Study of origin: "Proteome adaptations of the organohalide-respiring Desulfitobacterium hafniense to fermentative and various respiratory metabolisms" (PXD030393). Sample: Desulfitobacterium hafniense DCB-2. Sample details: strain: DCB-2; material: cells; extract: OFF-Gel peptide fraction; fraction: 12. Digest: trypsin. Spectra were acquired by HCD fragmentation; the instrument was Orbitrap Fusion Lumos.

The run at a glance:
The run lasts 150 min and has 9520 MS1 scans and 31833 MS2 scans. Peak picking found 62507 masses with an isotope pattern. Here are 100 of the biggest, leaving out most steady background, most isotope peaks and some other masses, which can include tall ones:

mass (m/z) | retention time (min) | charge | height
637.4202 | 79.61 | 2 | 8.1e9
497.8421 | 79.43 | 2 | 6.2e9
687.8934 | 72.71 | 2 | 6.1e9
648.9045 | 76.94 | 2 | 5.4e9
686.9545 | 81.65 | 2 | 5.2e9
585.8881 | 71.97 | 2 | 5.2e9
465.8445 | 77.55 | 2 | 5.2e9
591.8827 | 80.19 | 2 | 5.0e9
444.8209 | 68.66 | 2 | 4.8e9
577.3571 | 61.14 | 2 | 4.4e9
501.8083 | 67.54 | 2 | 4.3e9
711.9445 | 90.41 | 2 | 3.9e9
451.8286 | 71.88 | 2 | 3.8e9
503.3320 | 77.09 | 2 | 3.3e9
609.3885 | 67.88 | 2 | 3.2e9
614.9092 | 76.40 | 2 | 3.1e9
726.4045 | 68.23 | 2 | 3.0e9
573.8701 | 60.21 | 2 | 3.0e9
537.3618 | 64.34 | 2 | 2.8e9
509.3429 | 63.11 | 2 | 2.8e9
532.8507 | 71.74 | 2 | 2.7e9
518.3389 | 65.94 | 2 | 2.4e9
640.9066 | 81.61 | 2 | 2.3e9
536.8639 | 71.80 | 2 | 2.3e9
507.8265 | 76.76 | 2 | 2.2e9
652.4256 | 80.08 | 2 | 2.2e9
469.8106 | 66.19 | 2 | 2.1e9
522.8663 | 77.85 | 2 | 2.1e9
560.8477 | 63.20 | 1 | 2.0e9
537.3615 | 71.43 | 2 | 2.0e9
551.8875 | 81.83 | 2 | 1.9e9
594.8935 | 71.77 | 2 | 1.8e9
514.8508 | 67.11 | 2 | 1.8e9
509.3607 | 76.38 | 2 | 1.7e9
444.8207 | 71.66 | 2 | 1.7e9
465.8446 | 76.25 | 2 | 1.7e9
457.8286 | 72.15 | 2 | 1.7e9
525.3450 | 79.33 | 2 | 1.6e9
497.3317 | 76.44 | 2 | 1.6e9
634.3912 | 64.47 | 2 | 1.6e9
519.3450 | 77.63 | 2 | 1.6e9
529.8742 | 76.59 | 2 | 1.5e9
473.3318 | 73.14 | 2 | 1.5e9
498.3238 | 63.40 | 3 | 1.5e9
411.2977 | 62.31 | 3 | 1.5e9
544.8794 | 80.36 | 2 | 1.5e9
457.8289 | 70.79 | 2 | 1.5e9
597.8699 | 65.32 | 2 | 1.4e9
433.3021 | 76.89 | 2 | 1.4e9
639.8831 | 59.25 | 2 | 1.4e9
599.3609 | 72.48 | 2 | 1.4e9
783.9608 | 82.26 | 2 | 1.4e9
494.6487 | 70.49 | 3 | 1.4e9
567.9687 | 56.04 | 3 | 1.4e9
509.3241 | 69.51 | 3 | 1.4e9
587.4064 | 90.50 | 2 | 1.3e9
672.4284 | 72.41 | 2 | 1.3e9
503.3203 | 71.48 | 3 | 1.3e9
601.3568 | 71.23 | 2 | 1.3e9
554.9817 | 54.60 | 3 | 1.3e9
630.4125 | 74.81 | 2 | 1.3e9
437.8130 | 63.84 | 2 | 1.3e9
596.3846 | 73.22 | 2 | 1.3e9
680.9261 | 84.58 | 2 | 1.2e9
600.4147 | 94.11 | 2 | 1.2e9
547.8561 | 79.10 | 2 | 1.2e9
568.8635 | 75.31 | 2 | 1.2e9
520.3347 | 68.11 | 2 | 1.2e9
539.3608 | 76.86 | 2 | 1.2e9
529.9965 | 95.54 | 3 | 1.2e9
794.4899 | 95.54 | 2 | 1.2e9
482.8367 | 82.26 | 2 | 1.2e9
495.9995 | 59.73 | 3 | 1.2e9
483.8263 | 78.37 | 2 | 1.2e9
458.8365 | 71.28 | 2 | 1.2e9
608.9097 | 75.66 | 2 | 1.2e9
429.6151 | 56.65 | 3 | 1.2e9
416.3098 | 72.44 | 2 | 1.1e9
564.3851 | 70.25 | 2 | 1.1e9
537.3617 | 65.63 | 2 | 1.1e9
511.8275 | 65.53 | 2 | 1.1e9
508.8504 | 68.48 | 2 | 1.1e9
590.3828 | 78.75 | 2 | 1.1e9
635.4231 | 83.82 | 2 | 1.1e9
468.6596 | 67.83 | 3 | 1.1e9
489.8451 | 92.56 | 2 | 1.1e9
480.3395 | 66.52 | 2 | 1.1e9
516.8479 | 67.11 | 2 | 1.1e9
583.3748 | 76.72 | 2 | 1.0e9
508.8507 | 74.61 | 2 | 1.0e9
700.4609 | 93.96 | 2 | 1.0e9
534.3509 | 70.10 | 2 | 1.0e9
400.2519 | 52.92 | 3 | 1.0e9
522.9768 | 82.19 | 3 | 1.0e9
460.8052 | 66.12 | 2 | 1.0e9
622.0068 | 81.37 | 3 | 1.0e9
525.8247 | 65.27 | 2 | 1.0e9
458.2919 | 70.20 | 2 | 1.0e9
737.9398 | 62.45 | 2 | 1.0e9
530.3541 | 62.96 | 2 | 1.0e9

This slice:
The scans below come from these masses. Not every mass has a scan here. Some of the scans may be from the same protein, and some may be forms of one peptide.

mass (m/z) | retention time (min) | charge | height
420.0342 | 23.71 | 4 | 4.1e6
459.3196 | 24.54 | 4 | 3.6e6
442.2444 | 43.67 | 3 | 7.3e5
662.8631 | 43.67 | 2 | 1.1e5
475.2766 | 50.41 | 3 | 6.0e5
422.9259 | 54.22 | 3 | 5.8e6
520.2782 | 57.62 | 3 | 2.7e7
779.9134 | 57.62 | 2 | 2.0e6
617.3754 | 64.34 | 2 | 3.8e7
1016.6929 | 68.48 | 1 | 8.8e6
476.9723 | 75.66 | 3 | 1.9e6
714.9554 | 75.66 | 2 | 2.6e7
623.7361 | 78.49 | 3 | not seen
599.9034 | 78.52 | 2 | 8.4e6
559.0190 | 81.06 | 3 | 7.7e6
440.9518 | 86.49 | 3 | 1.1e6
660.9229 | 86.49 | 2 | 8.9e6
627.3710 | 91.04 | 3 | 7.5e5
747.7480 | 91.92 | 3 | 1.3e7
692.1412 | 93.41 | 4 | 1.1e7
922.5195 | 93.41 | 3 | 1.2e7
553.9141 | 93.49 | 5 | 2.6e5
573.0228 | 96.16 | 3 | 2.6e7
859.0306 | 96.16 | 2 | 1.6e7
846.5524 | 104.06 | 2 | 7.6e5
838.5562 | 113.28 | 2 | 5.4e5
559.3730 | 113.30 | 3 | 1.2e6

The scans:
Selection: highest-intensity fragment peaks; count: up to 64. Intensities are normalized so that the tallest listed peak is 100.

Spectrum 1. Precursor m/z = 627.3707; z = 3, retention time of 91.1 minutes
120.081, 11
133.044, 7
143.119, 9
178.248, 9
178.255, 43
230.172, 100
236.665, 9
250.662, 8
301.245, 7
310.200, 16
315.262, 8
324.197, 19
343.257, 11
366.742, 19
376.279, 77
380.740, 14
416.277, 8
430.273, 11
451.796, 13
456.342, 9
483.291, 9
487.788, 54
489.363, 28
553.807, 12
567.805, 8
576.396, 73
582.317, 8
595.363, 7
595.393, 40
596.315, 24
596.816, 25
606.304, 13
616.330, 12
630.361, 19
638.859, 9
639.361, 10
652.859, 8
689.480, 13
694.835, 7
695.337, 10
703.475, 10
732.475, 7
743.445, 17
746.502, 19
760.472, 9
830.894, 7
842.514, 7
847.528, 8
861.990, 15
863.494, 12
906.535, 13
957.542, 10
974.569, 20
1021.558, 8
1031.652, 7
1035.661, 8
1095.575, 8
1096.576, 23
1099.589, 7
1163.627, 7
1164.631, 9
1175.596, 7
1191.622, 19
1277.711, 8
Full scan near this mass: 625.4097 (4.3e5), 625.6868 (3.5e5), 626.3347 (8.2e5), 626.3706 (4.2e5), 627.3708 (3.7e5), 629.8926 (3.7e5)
Peak assignments:
ion	m/z
y1	376.279
y2	489.363
y3	576.396
y4	689.480
y5	746.502
y6	906.535
y7	1021.558
b2++	250.662
b3++	324.197
b4	760.472
b4++	380.740
b5++	430.273
b6	974.569
b6++	487.788
b7++	567.805
b8	1191.622
b8++	596.315
b9++	652.859
b2-NH3	483.291
b3-NH3	630.361
b4-NH3	743.445
b5-NH3	842.514
b6-NH3	957.542
a4	732.475
a8	1163.627
imm. F	120.081
imm. C(cam)	133.044
whole tag	230.172
b8++ iso1	596.816
a8 iso1	1164.631
Possible peptides:
- [+229.1629]-RNFLVDC[+57.0215]GISLK[+229.1629] - 0.99
Protein: Beta-lactamase domain protein (Dhaf_4916, B8G0H4)

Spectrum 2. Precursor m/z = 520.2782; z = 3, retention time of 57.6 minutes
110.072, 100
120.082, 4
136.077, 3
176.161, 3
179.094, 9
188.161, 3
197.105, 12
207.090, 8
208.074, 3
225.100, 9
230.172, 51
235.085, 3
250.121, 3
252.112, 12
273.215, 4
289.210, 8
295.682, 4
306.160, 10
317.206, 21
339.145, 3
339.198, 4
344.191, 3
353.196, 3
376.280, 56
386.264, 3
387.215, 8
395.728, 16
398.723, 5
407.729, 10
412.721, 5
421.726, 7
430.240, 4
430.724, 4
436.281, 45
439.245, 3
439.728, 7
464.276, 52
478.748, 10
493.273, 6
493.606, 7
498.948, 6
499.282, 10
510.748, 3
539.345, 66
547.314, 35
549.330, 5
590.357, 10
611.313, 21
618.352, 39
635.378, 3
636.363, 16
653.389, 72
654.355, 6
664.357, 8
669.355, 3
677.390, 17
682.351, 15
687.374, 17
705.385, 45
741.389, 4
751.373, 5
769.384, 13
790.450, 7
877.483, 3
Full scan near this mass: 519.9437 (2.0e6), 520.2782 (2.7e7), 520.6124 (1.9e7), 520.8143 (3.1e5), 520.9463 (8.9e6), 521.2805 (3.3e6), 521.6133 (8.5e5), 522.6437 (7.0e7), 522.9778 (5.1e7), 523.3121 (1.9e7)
Peak assignments:
ion	m/z
y1	376.280
y2	539.345
y3	653.389
y4	790.450
y4++	395.728
y5	877.483
y5++	439.245
b1	317.206
b2	464.276
b3	611.313
b4	682.351
b5	769.384
b7++	510.748
y3-H2O	635.378
y3-NH3	636.363
y4-NH3++	387.215
y5-H2O++	430.240
b3-CH4SO	547.314
b4-CH4SO	618.352
b5-CH4SO	705.385
b5-H2O	751.373
a1	289.210
a2	436.281
a4	654.355
a5	741.389
parent-CH4SO+++	498.948
int SH-CO	197.105
int SH-H2O	207.090
int SH	225.100
int HN	252.112
int SHN	339.145
imm. H	110.072
imm. F	120.082
imm. Y	136.077
whole tag	230.172
Possible peptides:
- [+229.1629]-SFM[+15.9949]ASHNYK[+229.1629] - 0.99
Protein: protein-glutamate O-methyltransferase (Dhaf_4203, B8FTW8)

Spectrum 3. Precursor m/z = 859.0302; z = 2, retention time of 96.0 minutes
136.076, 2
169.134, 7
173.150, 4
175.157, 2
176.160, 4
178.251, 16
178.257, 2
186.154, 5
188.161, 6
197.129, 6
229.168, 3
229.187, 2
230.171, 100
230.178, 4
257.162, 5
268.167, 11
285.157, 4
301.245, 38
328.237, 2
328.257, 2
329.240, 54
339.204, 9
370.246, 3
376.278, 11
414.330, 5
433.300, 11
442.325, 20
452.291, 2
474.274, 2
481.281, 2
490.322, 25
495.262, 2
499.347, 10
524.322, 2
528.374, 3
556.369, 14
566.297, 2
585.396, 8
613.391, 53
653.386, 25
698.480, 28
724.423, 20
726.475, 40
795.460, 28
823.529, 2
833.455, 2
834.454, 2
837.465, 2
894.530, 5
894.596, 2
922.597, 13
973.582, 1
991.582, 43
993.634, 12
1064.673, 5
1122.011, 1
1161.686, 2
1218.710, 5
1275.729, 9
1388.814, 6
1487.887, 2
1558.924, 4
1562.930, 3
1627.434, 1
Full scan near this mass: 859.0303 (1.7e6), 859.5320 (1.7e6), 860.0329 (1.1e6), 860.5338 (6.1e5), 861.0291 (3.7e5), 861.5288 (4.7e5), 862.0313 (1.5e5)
Peak assignments:
ion	m/z
y1	376.278
y2	433.300
y3	490.322
y4	653.386
y5	724.423
y6	795.460
y7	894.530
y8	991.582
y10	1161.686
y11	1218.710
y12	1275.729
y13	1388.814
b1	329.240
b2	442.325
b3	499.347
b4	556.369
b5	613.391
b6	726.475
b7	823.529
b8	922.597
b9	993.634
b10	1064.673
a1	301.245
a2	414.330
a4	528.374
a5	585.396
a6	698.480
int PV-CO	169.134
int PV	197.129
int GLP	268.167
int IGGG	285.157
int PVAA	339.204
imm. Y	136.076
whole tag	230.171
Possible peptides:
- [+229.1629]-VIGGGLPVAAYGGK[+229.1629] - 0.99
Protein: Glutamate-1-semialdehyde 2,1-aminomutase (hemL, B8G2L6)

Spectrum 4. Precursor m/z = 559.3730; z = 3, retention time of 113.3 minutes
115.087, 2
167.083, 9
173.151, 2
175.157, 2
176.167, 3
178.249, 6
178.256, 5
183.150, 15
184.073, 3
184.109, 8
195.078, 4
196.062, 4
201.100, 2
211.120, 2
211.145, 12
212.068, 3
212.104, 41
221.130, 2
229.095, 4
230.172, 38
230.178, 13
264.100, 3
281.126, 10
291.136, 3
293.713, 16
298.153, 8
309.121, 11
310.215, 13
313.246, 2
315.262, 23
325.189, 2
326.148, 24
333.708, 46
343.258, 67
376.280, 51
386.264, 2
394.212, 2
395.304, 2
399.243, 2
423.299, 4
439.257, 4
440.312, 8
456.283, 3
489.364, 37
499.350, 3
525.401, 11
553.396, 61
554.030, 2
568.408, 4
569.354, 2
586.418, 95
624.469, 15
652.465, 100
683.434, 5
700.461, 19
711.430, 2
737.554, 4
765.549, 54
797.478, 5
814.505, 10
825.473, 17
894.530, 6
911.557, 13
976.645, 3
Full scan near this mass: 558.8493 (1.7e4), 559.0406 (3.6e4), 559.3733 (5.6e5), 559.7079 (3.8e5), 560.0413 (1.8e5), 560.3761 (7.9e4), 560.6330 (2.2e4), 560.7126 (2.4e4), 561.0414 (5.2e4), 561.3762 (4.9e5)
Peak assignments:
ion	m/z
y1	376.280
y2	489.364
y3	586.418
y3++	293.713
y4	700.461
y5	814.505
y6	911.557
y6++	456.283
b1	343.258
b2	440.312
b3	553.396
b4	652.465
b5	765.549
b7	976.645
y3-H2O	568.408
y4-NH3	683.434
y5-NH3	797.478
y5-NH3++	399.243
y6-NH3	894.530
a1	315.262
a3	525.401
a4	624.469
a5	737.554
int PI-CO	183.150
int PN-CO	184.109
int NN-CO	201.100
int PI	211.145
int PN	212.104
int NN	229.095
int PIV	310.215
int LPN	325.189
int PNN	326.148
int PIVL	423.299
whole tag	230.172
Possible peptides:
- [+229.1629]-IPIVLPNNPLK[+229.1629] - 0.99
Protein: Beta-lactamase domain protein (Dhaf_4704, B8FXU8)

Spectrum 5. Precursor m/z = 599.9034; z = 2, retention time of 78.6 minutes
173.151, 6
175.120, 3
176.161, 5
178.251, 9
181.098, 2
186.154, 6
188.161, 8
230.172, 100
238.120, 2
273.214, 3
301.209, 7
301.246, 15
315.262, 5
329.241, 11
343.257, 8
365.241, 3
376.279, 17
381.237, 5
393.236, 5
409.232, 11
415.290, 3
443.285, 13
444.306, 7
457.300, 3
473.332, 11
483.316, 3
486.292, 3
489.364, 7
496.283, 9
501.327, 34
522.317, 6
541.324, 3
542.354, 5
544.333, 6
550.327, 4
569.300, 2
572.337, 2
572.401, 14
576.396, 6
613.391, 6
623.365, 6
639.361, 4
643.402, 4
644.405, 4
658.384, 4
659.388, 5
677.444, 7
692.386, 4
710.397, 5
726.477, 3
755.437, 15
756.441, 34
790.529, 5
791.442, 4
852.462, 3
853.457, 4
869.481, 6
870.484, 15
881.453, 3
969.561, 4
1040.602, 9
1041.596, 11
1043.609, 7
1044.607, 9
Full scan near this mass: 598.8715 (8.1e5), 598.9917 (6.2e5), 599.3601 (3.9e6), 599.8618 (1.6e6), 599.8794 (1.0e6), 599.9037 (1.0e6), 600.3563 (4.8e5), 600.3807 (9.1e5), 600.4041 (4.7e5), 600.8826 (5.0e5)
Peak assignments:
ion	m/z
y1	376.279
y2	473.332
b1	301.209
b3	542.354
b4	613.391
b5	726.477
a1	273.214
whole tag	230.172
Possible peptides:
- [+229.1629]-ALQALPK[+229.1629] - 0.75
Protein: RNA polymerase sigma factor (Dhaf_3164, B8G1D4), if the peptide is right

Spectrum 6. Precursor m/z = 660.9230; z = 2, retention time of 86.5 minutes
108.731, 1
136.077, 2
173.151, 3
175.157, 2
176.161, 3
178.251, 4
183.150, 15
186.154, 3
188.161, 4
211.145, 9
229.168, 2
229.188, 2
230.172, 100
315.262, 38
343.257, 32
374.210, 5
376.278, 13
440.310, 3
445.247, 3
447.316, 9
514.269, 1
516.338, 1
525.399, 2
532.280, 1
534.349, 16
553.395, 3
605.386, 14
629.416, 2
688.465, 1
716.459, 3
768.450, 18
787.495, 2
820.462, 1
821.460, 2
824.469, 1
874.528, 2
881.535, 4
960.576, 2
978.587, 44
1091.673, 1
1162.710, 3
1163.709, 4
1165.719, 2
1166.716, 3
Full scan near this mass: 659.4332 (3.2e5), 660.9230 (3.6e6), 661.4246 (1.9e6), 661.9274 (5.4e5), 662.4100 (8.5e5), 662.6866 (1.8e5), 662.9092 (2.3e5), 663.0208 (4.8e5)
Peak assignments:
ion	m/z
y1	376.278
y2	447.316
y3	534.349
y4	605.386
y5	768.450
y6	881.535
y7	978.587
b1	343.257
b2	440.310
b3	553.395
b4	716.459
b5	787.495
b6	874.528
y3-H2O	516.338
y7-H2O	960.576
a1	315.262
a3	525.399
a4	688.465
int PI-CO	183.150
int PI	211.145
int PIY	374.210
int PIYA	445.247
int PIYAS	532.280
imm. Y	136.077
whole tag	230.172
Possible peptides:
- [+229.1629]-IPIYASAK[+229.1629] - 0.99
Protein: Beta-lactamase domain protein (Dhaf_4916, B8G0H4)

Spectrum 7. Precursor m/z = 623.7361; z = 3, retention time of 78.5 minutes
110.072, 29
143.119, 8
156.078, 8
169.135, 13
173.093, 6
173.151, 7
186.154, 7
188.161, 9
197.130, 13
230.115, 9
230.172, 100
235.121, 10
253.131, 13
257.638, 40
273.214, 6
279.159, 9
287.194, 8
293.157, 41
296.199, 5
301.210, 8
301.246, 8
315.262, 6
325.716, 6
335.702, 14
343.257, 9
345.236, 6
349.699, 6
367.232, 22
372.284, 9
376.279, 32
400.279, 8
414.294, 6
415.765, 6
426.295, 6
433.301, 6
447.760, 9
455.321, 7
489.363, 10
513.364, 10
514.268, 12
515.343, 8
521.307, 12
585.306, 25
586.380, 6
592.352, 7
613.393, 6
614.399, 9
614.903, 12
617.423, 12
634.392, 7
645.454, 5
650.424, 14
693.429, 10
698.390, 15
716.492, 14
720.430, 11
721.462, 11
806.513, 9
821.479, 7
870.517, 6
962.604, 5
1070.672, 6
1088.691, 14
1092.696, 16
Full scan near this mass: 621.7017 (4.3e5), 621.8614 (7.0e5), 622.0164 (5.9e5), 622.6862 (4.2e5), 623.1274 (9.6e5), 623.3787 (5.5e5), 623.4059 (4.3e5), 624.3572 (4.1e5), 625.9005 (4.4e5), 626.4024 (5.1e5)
Peak assignments:
ion	m/z
y1	376.279
y2	489.363
y4	617.423
y5	716.492
b1	343.257
b3	513.364
b4	650.424
b4++	325.716
b5	721.462
a1	315.262
imm. H	110.072
whole tag	230.172
Possible peptides:
- [+229.1629]-ILGHAHPVVVGAIK[+229.1629] - 0.99
Protein: Glutamate-1-semialdehyde 2,1-aminomutase (hemL, B8G2L6)

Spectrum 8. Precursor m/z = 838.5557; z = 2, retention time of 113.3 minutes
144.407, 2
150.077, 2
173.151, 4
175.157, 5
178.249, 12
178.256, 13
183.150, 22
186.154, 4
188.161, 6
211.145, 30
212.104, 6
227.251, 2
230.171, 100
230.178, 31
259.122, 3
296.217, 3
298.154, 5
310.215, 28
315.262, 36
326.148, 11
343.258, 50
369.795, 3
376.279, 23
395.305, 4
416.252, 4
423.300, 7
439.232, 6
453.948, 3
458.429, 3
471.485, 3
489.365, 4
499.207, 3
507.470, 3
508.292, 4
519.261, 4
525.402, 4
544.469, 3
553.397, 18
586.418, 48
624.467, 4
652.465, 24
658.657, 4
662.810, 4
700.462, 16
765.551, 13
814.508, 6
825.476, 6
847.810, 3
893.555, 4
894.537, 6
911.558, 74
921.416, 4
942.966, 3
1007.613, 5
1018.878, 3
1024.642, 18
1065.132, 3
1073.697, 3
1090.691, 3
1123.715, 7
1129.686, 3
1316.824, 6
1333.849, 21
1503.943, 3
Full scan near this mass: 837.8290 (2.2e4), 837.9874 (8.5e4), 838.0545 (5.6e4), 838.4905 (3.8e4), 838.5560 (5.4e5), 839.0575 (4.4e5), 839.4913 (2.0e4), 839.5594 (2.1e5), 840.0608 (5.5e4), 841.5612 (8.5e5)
The same neutral mass as scan 4, in a different charge state and at about the same time. Shared peaks include that scan's b4, b5, y1, y2, y3, y4, y5 and y6.
Peak assignments:
ion	m/z
y1	376.279
y2	489.365
y3	586.418
y4	700.462
y5	814.508
y6	911.558
y7	1024.642
y8	1123.715
y10	1333.849
b1	343.258
b3	553.397
b4	652.465
b5	765.551
b8	1090.691
y6-NH3	894.537
y7-NH3	1007.613
y10-NH3	1316.824
a1	315.262
a3	525.402
a4	624.467
int PI-CO	183.150
int PI	211.145
int PN	212.104
int PIV	310.215
int PNN	326.148
int PIVL	423.300
int LPNN	439.232
whole tag	230.171
Possible peptides:
- [+229.1629]-IPIVLPNNPLK[+229.1629] - 0.99
Protein: Beta-lactamase domain protein (Dhaf_4704, B8FXU8)

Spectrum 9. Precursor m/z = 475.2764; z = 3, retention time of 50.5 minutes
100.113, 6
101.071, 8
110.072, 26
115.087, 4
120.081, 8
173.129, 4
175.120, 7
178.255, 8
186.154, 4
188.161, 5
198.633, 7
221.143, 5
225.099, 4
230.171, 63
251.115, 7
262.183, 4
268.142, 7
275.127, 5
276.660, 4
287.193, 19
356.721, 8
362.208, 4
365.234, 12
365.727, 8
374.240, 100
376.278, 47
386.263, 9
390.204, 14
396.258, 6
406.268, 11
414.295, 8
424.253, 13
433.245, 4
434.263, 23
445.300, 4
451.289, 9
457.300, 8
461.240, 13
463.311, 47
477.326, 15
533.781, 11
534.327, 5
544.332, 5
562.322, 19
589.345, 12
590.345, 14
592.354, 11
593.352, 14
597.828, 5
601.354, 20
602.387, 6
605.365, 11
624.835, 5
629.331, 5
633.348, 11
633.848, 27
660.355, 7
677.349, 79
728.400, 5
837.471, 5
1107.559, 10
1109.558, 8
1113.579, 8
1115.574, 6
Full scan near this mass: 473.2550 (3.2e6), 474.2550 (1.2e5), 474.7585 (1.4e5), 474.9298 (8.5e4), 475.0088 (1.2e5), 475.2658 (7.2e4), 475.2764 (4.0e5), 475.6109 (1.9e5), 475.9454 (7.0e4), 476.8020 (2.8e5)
Peak assignments:
ion	m/z
y1	376.278
y2	463.311
y4++	374.240
b1	287.193
b2	434.263
b3	562.322
b4	677.349
y2-H2O	445.300
y3-NH3	602.387
y4-H2O++	365.234
y4-NH3++	365.727
a2	406.268
a3	534.327
imm. Q	101.071
imm. F	120.081
whole tag	230.171
Possible peptides:
- [+229.1629]-GFQDQRSK[+229.1629] - 0.99
Protein: Glutamate-1-semialdehyde 2,1-aminomutase (hemL, B8G2L6)

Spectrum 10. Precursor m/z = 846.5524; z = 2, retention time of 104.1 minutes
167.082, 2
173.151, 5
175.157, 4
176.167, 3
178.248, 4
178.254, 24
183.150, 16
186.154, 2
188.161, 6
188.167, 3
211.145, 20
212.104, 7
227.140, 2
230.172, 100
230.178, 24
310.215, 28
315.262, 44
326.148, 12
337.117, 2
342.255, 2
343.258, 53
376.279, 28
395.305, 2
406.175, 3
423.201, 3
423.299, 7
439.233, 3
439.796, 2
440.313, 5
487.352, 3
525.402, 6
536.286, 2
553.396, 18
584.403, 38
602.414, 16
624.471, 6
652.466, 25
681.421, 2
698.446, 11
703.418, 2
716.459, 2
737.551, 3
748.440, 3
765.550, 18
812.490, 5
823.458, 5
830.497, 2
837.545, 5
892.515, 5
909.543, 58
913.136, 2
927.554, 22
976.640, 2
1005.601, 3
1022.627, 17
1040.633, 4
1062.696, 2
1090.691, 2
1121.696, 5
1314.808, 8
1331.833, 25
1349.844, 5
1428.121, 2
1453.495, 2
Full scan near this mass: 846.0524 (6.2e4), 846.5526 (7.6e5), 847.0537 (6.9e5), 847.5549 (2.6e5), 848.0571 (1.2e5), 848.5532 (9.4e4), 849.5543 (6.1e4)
Against scan 4, this peptide measures about 15.99 Da heavier. Shared peaks include that scan's b1, b2, b3, b4, b5, b7 and y1. Moved by the same mass: that scan's y3 to 602.414, y4 to 716.459, y5 to 830.497, y6 to 927.554.
Peak assignments:
ion	m/z
y1	376.279
y3	602.414
y4	716.459
y5	830.497
y6	927.554
y7	1040.633
y10	1349.844
b1	343.258
b2	440.313
b3	553.396
b4	652.466
b5	765.550
b7	976.640
b8	1090.691
y3-H2O	584.403
y4-H2O	698.446
a1	315.262
a3	525.402
a4	624.471
a5	737.551
a8	1062.696
parent-H2O++	837.545
int PIV	310.215
int PNN	326.148
int PIVL	423.299
int LPNN	439.233
whole tag	230.172
Possible peptides:
- [+229.1629]-IPIVLPNNP[+15.9949]LK[+229.1629] - 0.70
Protein: Beta-lactamase domain protein (Dhaf_4704, B8FXU8), if the peptide is right

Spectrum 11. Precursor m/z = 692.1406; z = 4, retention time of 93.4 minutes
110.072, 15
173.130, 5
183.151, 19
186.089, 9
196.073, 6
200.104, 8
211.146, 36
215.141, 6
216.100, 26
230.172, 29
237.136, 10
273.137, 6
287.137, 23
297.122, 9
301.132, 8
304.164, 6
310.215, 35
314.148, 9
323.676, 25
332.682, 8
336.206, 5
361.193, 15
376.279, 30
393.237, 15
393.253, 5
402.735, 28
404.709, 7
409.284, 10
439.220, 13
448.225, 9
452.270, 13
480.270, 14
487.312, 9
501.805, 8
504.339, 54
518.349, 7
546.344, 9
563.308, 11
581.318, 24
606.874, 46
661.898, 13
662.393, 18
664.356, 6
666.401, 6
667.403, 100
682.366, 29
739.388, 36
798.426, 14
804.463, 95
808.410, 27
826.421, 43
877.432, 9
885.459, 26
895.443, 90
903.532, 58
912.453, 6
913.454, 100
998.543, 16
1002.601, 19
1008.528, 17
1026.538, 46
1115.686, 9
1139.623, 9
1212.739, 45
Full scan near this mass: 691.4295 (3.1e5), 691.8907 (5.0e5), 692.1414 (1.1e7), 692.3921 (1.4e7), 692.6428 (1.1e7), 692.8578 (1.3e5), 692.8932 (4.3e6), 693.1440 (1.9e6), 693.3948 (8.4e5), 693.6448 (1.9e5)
Peak assignments:
ion	m/z
y1	376.279
y2	504.339
y3	667.403
y4	804.463
y4++	402.735
y5	903.532
y5++	452.270
y6	1002.601
y6++	501.805
y7	1115.686
y8	1212.739
y8++	606.874
b1	393.237
b2	480.270
b3	581.318
b4	682.366
b5	739.388
b6	826.421
b7	913.454
b8	1026.538
b9	1139.623
y2-NH3	487.312
y9-NH3++	662.393
b3-H2O	563.308
b4-H2O	664.356
b6-H2O	808.410
b7-H2O	895.443
b8-H2O	1008.528
a6	798.426
a7	885.459
a8	998.543
int PL-CO	183.151
int NA	186.089
int AQ	200.104
int PL	211.146
int LT	215.141
int TN	216.100
int VH	237.136
int HY-CO	273.137
int TNA	287.137
int HY	301.132
int PLV	310.215
int NAQ	314.148
int VVH	336.206
int PLVV	409.284
int PLVVH	546.344
imm. H	110.072
whole tag	230.172
Possible peptides:
- [+229.1629]-YSTTGSSLLTNAQPLVVHYQK[+229.1629] - 0.99
Protein: Amidophosphoribosyltransferase (purF, B8FP02)

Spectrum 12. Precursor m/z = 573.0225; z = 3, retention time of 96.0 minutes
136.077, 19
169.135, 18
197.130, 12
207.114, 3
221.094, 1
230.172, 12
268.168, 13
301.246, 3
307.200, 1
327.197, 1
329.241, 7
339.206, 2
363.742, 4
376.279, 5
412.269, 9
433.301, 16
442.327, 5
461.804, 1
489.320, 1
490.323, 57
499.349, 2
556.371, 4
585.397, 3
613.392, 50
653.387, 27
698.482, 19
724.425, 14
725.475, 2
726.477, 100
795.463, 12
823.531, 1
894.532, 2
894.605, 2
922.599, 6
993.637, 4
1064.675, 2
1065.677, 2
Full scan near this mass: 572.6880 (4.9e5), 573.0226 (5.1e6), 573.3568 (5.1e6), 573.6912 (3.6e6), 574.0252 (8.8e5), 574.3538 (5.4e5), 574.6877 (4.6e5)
The same neutral mass as scan 3, at another charge and at about the same time. The peaks in common include scan 3's b10, y1, y2, y3, y4, y5, y6 and y7.
Peak assignments:
ion	m/z
y1	376.279
y2	433.301
y3	490.323
y4	653.387
y4++	327.197
y5	724.425
y6	795.463
y7	894.532
b1	329.241
b2	442.327
b3	499.349
b4	556.371
b5	613.392
b6	726.477
b7	823.531
b8	922.599
b9	993.637
b10	1064.675
a1	301.246
a5	585.397
a6	698.482
a8	894.605
int PV-CO	169.135
int PV	197.130
int YG	221.094
int GLP	268.168
int PVAA	339.206
imm. Y	136.077
whole tag	230.172
b10 iso1	1065.677
Possible peptides:
- [+229.1629]-VIGGGLPVAAYGGK[+229.1629] - 0.99
Protein: Glutamate-1-semialdehyde 2,1-aminomutase (hemL, B8G2L6)

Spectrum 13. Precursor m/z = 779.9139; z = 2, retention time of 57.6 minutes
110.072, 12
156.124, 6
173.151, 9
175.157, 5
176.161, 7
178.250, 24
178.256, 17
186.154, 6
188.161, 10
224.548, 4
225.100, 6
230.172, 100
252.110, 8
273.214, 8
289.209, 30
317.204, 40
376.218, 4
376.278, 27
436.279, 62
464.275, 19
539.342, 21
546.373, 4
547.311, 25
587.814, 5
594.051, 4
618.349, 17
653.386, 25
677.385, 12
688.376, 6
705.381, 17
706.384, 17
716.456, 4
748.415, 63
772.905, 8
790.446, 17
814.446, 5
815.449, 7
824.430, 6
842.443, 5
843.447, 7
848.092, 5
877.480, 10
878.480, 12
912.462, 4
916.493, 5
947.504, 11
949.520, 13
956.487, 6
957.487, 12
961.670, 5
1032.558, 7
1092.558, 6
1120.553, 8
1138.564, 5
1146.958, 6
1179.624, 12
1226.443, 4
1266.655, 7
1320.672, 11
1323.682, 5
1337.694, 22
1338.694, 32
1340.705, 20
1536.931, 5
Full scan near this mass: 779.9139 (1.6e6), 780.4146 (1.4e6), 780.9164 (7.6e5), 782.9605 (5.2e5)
Same neutral mass as scan 2, at another charge and at about the same time. Recurring here: that scan's b1, b2, y1, y2, y3, y4 and y5.
Peak assignments:
ion	m/z
y1	376.278
y2	539.342
y3	653.386
y4	790.446
y5	877.480
b1	317.204
b2	464.275
b3-CH4SO	547.311
b4-CH4SO	618.349
b5-CH4SO	705.381
b6-CH4SO	842.443
b7-CH4SO	956.487
a1	289.209
a2	436.279
imm. H	110.072
whole tag	230.172
Possible peptides:
- [+229.1629]-SFM[+15.9949]ASHNYK[+229.1629] - 0.99
Protein: protein-glutamate O-methyltransferase (Dhaf_4203, B8FTW8)

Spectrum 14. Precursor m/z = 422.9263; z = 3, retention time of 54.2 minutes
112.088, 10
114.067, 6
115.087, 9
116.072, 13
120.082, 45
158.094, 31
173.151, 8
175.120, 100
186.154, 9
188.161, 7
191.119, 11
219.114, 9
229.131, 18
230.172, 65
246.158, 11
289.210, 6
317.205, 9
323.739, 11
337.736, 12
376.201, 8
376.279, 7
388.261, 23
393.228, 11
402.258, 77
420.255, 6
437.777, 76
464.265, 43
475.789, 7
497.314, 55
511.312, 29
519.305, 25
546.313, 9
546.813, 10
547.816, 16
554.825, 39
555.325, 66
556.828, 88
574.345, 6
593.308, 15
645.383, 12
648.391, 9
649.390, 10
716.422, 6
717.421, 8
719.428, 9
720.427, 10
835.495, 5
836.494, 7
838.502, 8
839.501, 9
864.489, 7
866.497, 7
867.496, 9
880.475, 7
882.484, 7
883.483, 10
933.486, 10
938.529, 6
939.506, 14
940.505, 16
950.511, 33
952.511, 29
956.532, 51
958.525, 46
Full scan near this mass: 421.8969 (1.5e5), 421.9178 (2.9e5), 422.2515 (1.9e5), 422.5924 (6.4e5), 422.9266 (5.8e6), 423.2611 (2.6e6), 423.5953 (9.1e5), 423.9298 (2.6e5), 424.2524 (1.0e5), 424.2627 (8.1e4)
Peak assignments:
ion	m/z
y1	175.120
y2	246.158
y3	393.228
y4	464.265
y5	593.308
y6++	475.789
b1	317.205
b2++	337.736
b3++	402.258
b4++	437.777
b5++	511.312
y1-NH3	158.094
y2-NH3	229.131
y3-NH3	376.201
a1	289.210
imm. R-NH3	112.088
imm. F	120.082
whole tag	230.172
Possible peptides:
- [+229.1629]-SK[+229.1629]EAFAR - 0.99
Protein: Glutamate-1-semialdehyde 2,1-aminomutase (hemL, B8G2L6)

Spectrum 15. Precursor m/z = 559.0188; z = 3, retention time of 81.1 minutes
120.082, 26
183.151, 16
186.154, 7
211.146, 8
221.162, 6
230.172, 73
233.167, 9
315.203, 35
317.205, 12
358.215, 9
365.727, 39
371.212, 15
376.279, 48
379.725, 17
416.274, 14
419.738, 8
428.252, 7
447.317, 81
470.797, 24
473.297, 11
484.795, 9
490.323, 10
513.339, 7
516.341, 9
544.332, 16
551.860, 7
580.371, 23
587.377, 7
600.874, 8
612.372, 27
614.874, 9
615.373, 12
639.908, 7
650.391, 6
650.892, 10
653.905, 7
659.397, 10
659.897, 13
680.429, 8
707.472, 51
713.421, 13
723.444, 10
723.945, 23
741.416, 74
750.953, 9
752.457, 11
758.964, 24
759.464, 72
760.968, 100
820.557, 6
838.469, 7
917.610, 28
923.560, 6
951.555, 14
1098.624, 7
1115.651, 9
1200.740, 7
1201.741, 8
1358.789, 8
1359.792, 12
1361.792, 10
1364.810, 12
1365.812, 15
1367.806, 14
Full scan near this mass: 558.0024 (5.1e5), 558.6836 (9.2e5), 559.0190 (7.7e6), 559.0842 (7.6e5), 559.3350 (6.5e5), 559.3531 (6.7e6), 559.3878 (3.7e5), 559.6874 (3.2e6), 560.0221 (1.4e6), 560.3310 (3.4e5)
Peak assignments:
ion	m/z
y1	376.279
y2	447.317
y4	707.472
y5	820.557
y6	917.610
b1	317.205
b2	416.274
b3	473.297
b4++	315.203
b5++	379.725
b6++	428.252
b7++	484.795
b8	1115.651
b9++	614.874
b10++	650.391
b4-NH3	612.372
b5-NH3	741.416
b5-NH3++	371.212
b6-NH3	838.469
b6-NH3++	419.738
b7-NH3	951.555
b8-NH3	1098.624
int PI-CO	183.151
int PI	211.146
int PIF	358.215
imm. F	120.082
whole tag	230.172
b9++ iso1	615.373
Possible peptides:
- [+229.1629]-SVGREPIFIAK[+229.1629] - 0.99
Protein: Glutamate-1-semialdehyde 2,1-aminomutase (hemL, B8G2L6)

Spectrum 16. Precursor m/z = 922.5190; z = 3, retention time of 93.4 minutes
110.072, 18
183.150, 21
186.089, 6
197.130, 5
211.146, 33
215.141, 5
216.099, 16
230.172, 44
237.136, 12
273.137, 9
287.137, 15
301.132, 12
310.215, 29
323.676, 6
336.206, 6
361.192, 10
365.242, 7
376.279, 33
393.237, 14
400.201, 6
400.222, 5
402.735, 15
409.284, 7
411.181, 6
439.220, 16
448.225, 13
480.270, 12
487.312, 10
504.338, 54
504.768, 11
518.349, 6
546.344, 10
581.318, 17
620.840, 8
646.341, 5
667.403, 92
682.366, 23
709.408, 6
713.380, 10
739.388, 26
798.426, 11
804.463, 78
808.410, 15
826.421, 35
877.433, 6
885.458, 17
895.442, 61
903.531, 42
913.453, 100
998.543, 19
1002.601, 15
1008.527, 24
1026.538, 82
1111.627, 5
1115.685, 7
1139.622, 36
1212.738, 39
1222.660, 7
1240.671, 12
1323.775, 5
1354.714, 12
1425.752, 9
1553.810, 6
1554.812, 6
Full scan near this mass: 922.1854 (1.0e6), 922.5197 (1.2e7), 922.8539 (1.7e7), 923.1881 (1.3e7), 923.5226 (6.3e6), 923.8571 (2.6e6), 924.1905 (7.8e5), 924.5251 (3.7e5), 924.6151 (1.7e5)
Same neutral mass as scan 11, at another charge and at about the same time. Recurring here: that scan's y2, y3, y4, y4++, y5, y6, y7 and y8.
Peak assignments:
ion	m/z
y1	376.279
y2	504.338
y3	667.403
y4	804.463
y4++	402.735
y5	903.531
y6	1002.601
y7	1115.685
y8	1212.738
b1	393.237
b2	480.270
b3	581.318
b4	682.366
b5	739.388
b6	826.421
b7	913.453
b8	1026.538
b9	1139.622
b10	1240.671
b11	1354.714
b12	1425.752
b13	1553.810
y2-NH3	487.312
y9-NH3	1323.775
b6-H2O	808.410
b7-H2O	895.442
b8-H2O	1008.527
b10-H2O	1222.660
a1	365.242
a6	798.426
a7	885.458
a8	998.543
a9	1111.627
int PL-CO	183.150
int NA	186.089
int LT-H2O	197.130
int PL	211.146
int LT	215.141
int TN	216.099
int VH	237.136
int HY-CO	273.137
int TNA	287.137
int HY	301.132
int PLV	310.215
int VVH	336.206
int VHY	400.201
int LTNA	400.222
int PLVV	409.284
int PLVVH	546.344
int PLVVHY	709.408
imm. H	110.072
whole tag	230.172
b13 iso1	1554.812
Possible peptides:
- [+229.1629]-YSTTGSSLLTNAQPLVVHYQK[+229.1629] - 0.99
Protein: Amidophosphoribosyltransferase (purF, B8FP02)

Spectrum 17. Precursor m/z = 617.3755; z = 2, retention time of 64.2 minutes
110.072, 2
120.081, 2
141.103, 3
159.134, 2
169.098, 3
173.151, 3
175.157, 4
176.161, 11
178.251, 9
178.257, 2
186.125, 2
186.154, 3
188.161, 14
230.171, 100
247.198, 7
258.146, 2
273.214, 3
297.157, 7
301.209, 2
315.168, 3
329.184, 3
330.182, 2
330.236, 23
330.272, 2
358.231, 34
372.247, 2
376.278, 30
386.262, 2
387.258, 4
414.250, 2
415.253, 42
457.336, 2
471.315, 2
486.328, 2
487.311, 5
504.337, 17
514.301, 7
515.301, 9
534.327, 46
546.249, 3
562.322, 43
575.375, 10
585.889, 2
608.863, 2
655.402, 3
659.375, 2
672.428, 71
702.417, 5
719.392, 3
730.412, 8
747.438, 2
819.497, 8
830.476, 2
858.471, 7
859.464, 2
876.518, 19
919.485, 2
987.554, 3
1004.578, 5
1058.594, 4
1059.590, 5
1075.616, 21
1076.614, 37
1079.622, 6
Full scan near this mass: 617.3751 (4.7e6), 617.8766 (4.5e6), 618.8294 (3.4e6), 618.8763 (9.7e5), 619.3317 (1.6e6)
Peak assignments:
ion	m/z
y1	376.278
y2	504.337
y3	575.375
y4	672.428
y5	819.497
y6	876.518
b1	358.231
b2	415.253
b3	562.322
b4	659.375
b5	730.412
b6	858.471
y2-H2O	486.328
y2-NH3	487.311
y4-NH3	655.402
a1	330.236
a2	387.258
a3	534.327
a5	702.417
a6	830.476
parent-NH3++	608.863
int PA-CO	141.103
int PA	169.098
int PAQ	297.157
imm. F	120.081
whole tag	230.171
Possible peptides:
- [+229.1629]-QGFPAQK[+229.1629] - 0.99
Protein: Amidophosphoribosyltransferase (purF, B8FP02)

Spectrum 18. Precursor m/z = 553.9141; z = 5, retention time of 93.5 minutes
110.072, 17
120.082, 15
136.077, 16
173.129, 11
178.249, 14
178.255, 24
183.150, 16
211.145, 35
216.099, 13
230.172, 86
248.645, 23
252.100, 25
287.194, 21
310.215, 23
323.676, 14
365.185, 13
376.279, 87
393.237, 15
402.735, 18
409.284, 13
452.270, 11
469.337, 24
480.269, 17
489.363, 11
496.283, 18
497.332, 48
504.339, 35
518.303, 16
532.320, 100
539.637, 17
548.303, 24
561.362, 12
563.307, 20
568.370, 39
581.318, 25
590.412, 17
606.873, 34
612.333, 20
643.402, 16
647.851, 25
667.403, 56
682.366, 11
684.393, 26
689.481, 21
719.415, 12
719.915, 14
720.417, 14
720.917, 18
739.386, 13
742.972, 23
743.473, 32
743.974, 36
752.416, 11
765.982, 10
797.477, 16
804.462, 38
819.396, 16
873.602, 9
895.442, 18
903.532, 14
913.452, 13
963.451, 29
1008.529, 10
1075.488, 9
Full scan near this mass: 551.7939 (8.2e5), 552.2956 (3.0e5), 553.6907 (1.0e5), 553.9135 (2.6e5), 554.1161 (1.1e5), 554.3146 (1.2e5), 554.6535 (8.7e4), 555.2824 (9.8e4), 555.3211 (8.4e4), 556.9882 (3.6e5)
Same neutral mass as scan 11, at another charge and at about the same time. The peaks in common include that scan's y1, y2, y3, y4, y4++, y5, y5++ and y8++.
Peak assignments:
ion	m/z
y1	376.279
y2	504.339
y3	667.403
y4	804.462
y4++	402.735
y5	903.532
y5++	452.270
y8++	606.873
b1	393.237
b2	480.269
b3	581.318
b4	682.366
b5	739.386
b7	913.452
b3-H2O	563.307
b7-H2O	895.442
b8-H2O	1008.529
int PLV	310.215
int PLVV	409.284
imm. H	110.072
imm. Y	136.077
whole tag	230.172
Possible peptides:
- [+229.1629]-YSTTGSSLLTNAQPLVVHYQK[+229.1629] - 0.99
Protein: Amidophosphoribosyltransferase (purF, B8FP02)

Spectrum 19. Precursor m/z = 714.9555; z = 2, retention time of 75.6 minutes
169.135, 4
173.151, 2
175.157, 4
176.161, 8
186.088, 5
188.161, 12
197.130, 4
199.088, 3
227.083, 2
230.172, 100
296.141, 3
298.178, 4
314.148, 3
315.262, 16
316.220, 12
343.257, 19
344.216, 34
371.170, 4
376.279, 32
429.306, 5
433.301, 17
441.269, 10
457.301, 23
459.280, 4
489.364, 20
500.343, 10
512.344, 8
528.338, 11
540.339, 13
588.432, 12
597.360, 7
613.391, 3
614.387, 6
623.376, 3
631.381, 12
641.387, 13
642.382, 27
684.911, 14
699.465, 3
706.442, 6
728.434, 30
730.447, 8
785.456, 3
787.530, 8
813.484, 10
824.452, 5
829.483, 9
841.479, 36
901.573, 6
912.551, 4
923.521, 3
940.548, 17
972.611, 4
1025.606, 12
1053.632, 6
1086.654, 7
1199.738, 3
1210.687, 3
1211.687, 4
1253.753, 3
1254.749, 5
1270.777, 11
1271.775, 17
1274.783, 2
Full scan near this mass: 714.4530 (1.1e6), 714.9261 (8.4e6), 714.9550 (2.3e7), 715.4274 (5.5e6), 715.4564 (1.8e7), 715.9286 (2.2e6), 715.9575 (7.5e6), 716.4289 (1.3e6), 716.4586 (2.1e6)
Peak assignments:
ion	m/z
y1	376.279
y2	489.364
y3	588.432
y5	787.530
y6	901.573
y7	972.611
y8	1086.654
b1	343.257
b2	457.301
b3	528.338
b4	642.382
b6	841.479
b7	940.548
b8	1053.632
y4-NH3	699.465
b6-NH3	824.452
b7-NH3	923.521
a1	315.262
a2	429.306
a3	500.343
a4	614.387
a6	813.484
a7	912.551
parent-NH3++	706.442
int NAQ	314.148
int NANA	371.170
whole tag	230.172
Possible peptides:
- [+229.1629]-LNANAQVIK[+229.1629] - 0.99
Protein: Amidophosphoribosyltransferase (purF, B8FP02)

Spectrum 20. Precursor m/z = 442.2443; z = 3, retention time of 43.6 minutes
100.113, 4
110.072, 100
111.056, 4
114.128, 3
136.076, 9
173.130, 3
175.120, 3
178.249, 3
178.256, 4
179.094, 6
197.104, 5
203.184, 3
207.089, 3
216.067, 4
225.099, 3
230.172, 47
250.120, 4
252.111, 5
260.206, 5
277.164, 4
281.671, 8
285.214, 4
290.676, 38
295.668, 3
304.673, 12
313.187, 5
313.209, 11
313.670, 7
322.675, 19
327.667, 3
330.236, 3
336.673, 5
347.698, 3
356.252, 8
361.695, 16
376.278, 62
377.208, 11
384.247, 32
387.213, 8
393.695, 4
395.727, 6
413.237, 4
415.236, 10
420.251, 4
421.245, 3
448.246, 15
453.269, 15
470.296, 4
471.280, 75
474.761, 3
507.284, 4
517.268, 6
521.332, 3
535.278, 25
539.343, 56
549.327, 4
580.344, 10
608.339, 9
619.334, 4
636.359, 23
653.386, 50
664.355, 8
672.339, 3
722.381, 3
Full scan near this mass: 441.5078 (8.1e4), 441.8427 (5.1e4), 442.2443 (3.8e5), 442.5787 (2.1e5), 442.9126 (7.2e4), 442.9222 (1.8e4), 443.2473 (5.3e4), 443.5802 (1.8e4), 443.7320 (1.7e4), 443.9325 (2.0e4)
Relative to scan 2, this peptide measures about 234.10 Da lighter. The peaks in common include scan 2's y1, y2, y3 and y4++. Shifted by that mass, divided by the ion's charge: scan 2's b3 to 377.208 (b1 here), b4 to 448.246 (b2 here), b5 to 535.278 (b3 here), b7++ to 393.695 (b5++ here).
Peak assignments:
ion	m/z
y1	376.278
y2	539.343
y3	653.386
y4++	395.727
y6++	474.761
b1	377.208
b2	448.246
b3	535.278
b4	672.339
b4++	336.673
b5++	393.695
y2-H2O	521.332
y3-NH3	636.359
y4-NH3++	387.213
b2-CH4SO	384.247
b3-CH4SO	471.280
b3-H2O	517.268
b4-CH4SO	608.339
b4-H2O++	327.667
b5-CH4SO	722.381
a2	420.251
a3	507.284
int SH-CO	197.104
int SH-H2O	207.089
int SH	225.099
int HN	252.111
imm. H	110.072
imm. Y	136.076
whole tag	230.172
Possible peptides:
- [+229.1629]-M[+15.9949]ASHNYK[+229.1629] - 0.99
Protein: protein-glutamate O-methyltransferase (Dhaf_4203, B8FTW8)

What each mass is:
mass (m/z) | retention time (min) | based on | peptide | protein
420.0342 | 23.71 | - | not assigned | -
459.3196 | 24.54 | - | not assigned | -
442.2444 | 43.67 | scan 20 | [+229.1629]-M[+15.9949]ASHNYK[+229.1629] | protein-glutamate O-methyltransferase (B8FTW8)
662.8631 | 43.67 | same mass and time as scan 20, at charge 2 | [+229.1629]-M[+15.9949]ASHNYK[+229.1629] | protein-glutamate O-methyltransferase (B8FTW8)
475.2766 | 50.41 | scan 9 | [+229.1629]-GFQDQRSK[+229.1629] | hemL
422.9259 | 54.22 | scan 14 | [+229.1629]-SK[+229.1629]EAFAR | hemL
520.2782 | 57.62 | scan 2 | [+229.1629]-SFM[+15.9949]ASHNYK[+229.1629] | protein-glutamate O-methyltransferase (B8FTW8)
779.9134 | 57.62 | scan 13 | [+229.1629]-SFM[+15.9949]ASHNYK[+229.1629] | protein-glutamate O-methyltransferase (B8FTW8)
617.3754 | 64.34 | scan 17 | [+229.1629]-QGFPAQK[+229.1629] | purF
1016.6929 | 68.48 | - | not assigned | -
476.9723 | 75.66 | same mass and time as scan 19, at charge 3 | [+229.1629]-LNANAQVIK[+229.1629] | purF
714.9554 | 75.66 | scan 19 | [+229.1629]-LNANAQVIK[+229.1629] | purF
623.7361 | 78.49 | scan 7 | [+229.1629]-ILGHAHPVVVGAIK[+229.1629] | hemL
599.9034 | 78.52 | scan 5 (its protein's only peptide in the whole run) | [+229.1629]-ALQALPK[+229.1629] (uncertain) | RNA polymerase sigma factor (B8G1D4), if the peptide is right (rests on one peptide)
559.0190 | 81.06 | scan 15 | [+229.1629]-SVGREPIFIAK[+229.1629] | hemL
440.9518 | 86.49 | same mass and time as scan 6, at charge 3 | [+229.1629]-IPIYASAK[+229.1629] | Beta-lactamase domain protein (B8G0H4)
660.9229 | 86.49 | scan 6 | [+229.1629]-IPIYASAK[+229.1629] | Beta-lactamase domain protein (B8G0H4)
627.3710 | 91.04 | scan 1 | [+229.1629]-RNFLVDC[+57.0215]GISLK[+229.1629] | Beta-lactamase domain protein (B8G0H4)
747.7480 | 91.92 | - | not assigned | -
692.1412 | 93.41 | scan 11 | [+229.1629]-YSTTGSSLLTNAQPLVVHYQK[+229.1629] | purF
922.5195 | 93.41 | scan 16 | [+229.1629]-YSTTGSSLLTNAQPLVVHYQK[+229.1629] | purF
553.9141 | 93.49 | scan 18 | [+229.1629]-YSTTGSSLLTNAQPLVVHYQK[+229.1629] | purF
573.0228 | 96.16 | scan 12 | [+229.1629]-VIGGGLPVAAYGGK[+229.1629] | hemL
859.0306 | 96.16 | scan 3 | [+229.1629]-VIGGGLPVAAYGGK[+229.1629] | hemL
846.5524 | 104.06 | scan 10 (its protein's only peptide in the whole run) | [+229.1629]-IPIVLPNNP[+15.9949]LK[+229.1629] (uncertain) | Beta-lactamase domain protein (B8FXU8), if the peptide is right (rests on one peptide)
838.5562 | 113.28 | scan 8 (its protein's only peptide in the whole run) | [+229.1629]-IPIVLPNNPLK[+229.1629] | Beta-lactamase domain protein (B8FXU8) (rests on one peptide)
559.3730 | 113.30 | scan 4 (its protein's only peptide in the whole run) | [+229.1629]-IPIVLPNNPLK[+229.1629] | Beta-lactamase domain protein (B8FXU8) (rests on one peptide)

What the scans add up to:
- Scans 1 and 6: 2 peptides of Beta-lactamase domain protein (Dhaf_4916, B8G0H4). These scans cover residues 22-33 and 74-81 of its 270 residues.
- Scans 2, 13 and 20: 2 peptides of protein-glutamate O-methyltransferase (Dhaf_4203, B8FTW8). These scans cover residues 38-46 of its 264 residues.
- Scans 3, 7, 9, 12, 14 and 15: 5 peptides of Glutamate-1-semialdehyde 2,1-aminomutase (hemL, B8G2L6). These scans cover residues 2-14, 32-42, 67-80 and 270-283 of its 430 residues.
- Scans 11, 16, 17, 18 and 19: 3 peptides of Amidophosphoribosyltransferase (purF, B8FP02). These scans cover residues 88-108, 240-246 and 343-351 of its 472 residues.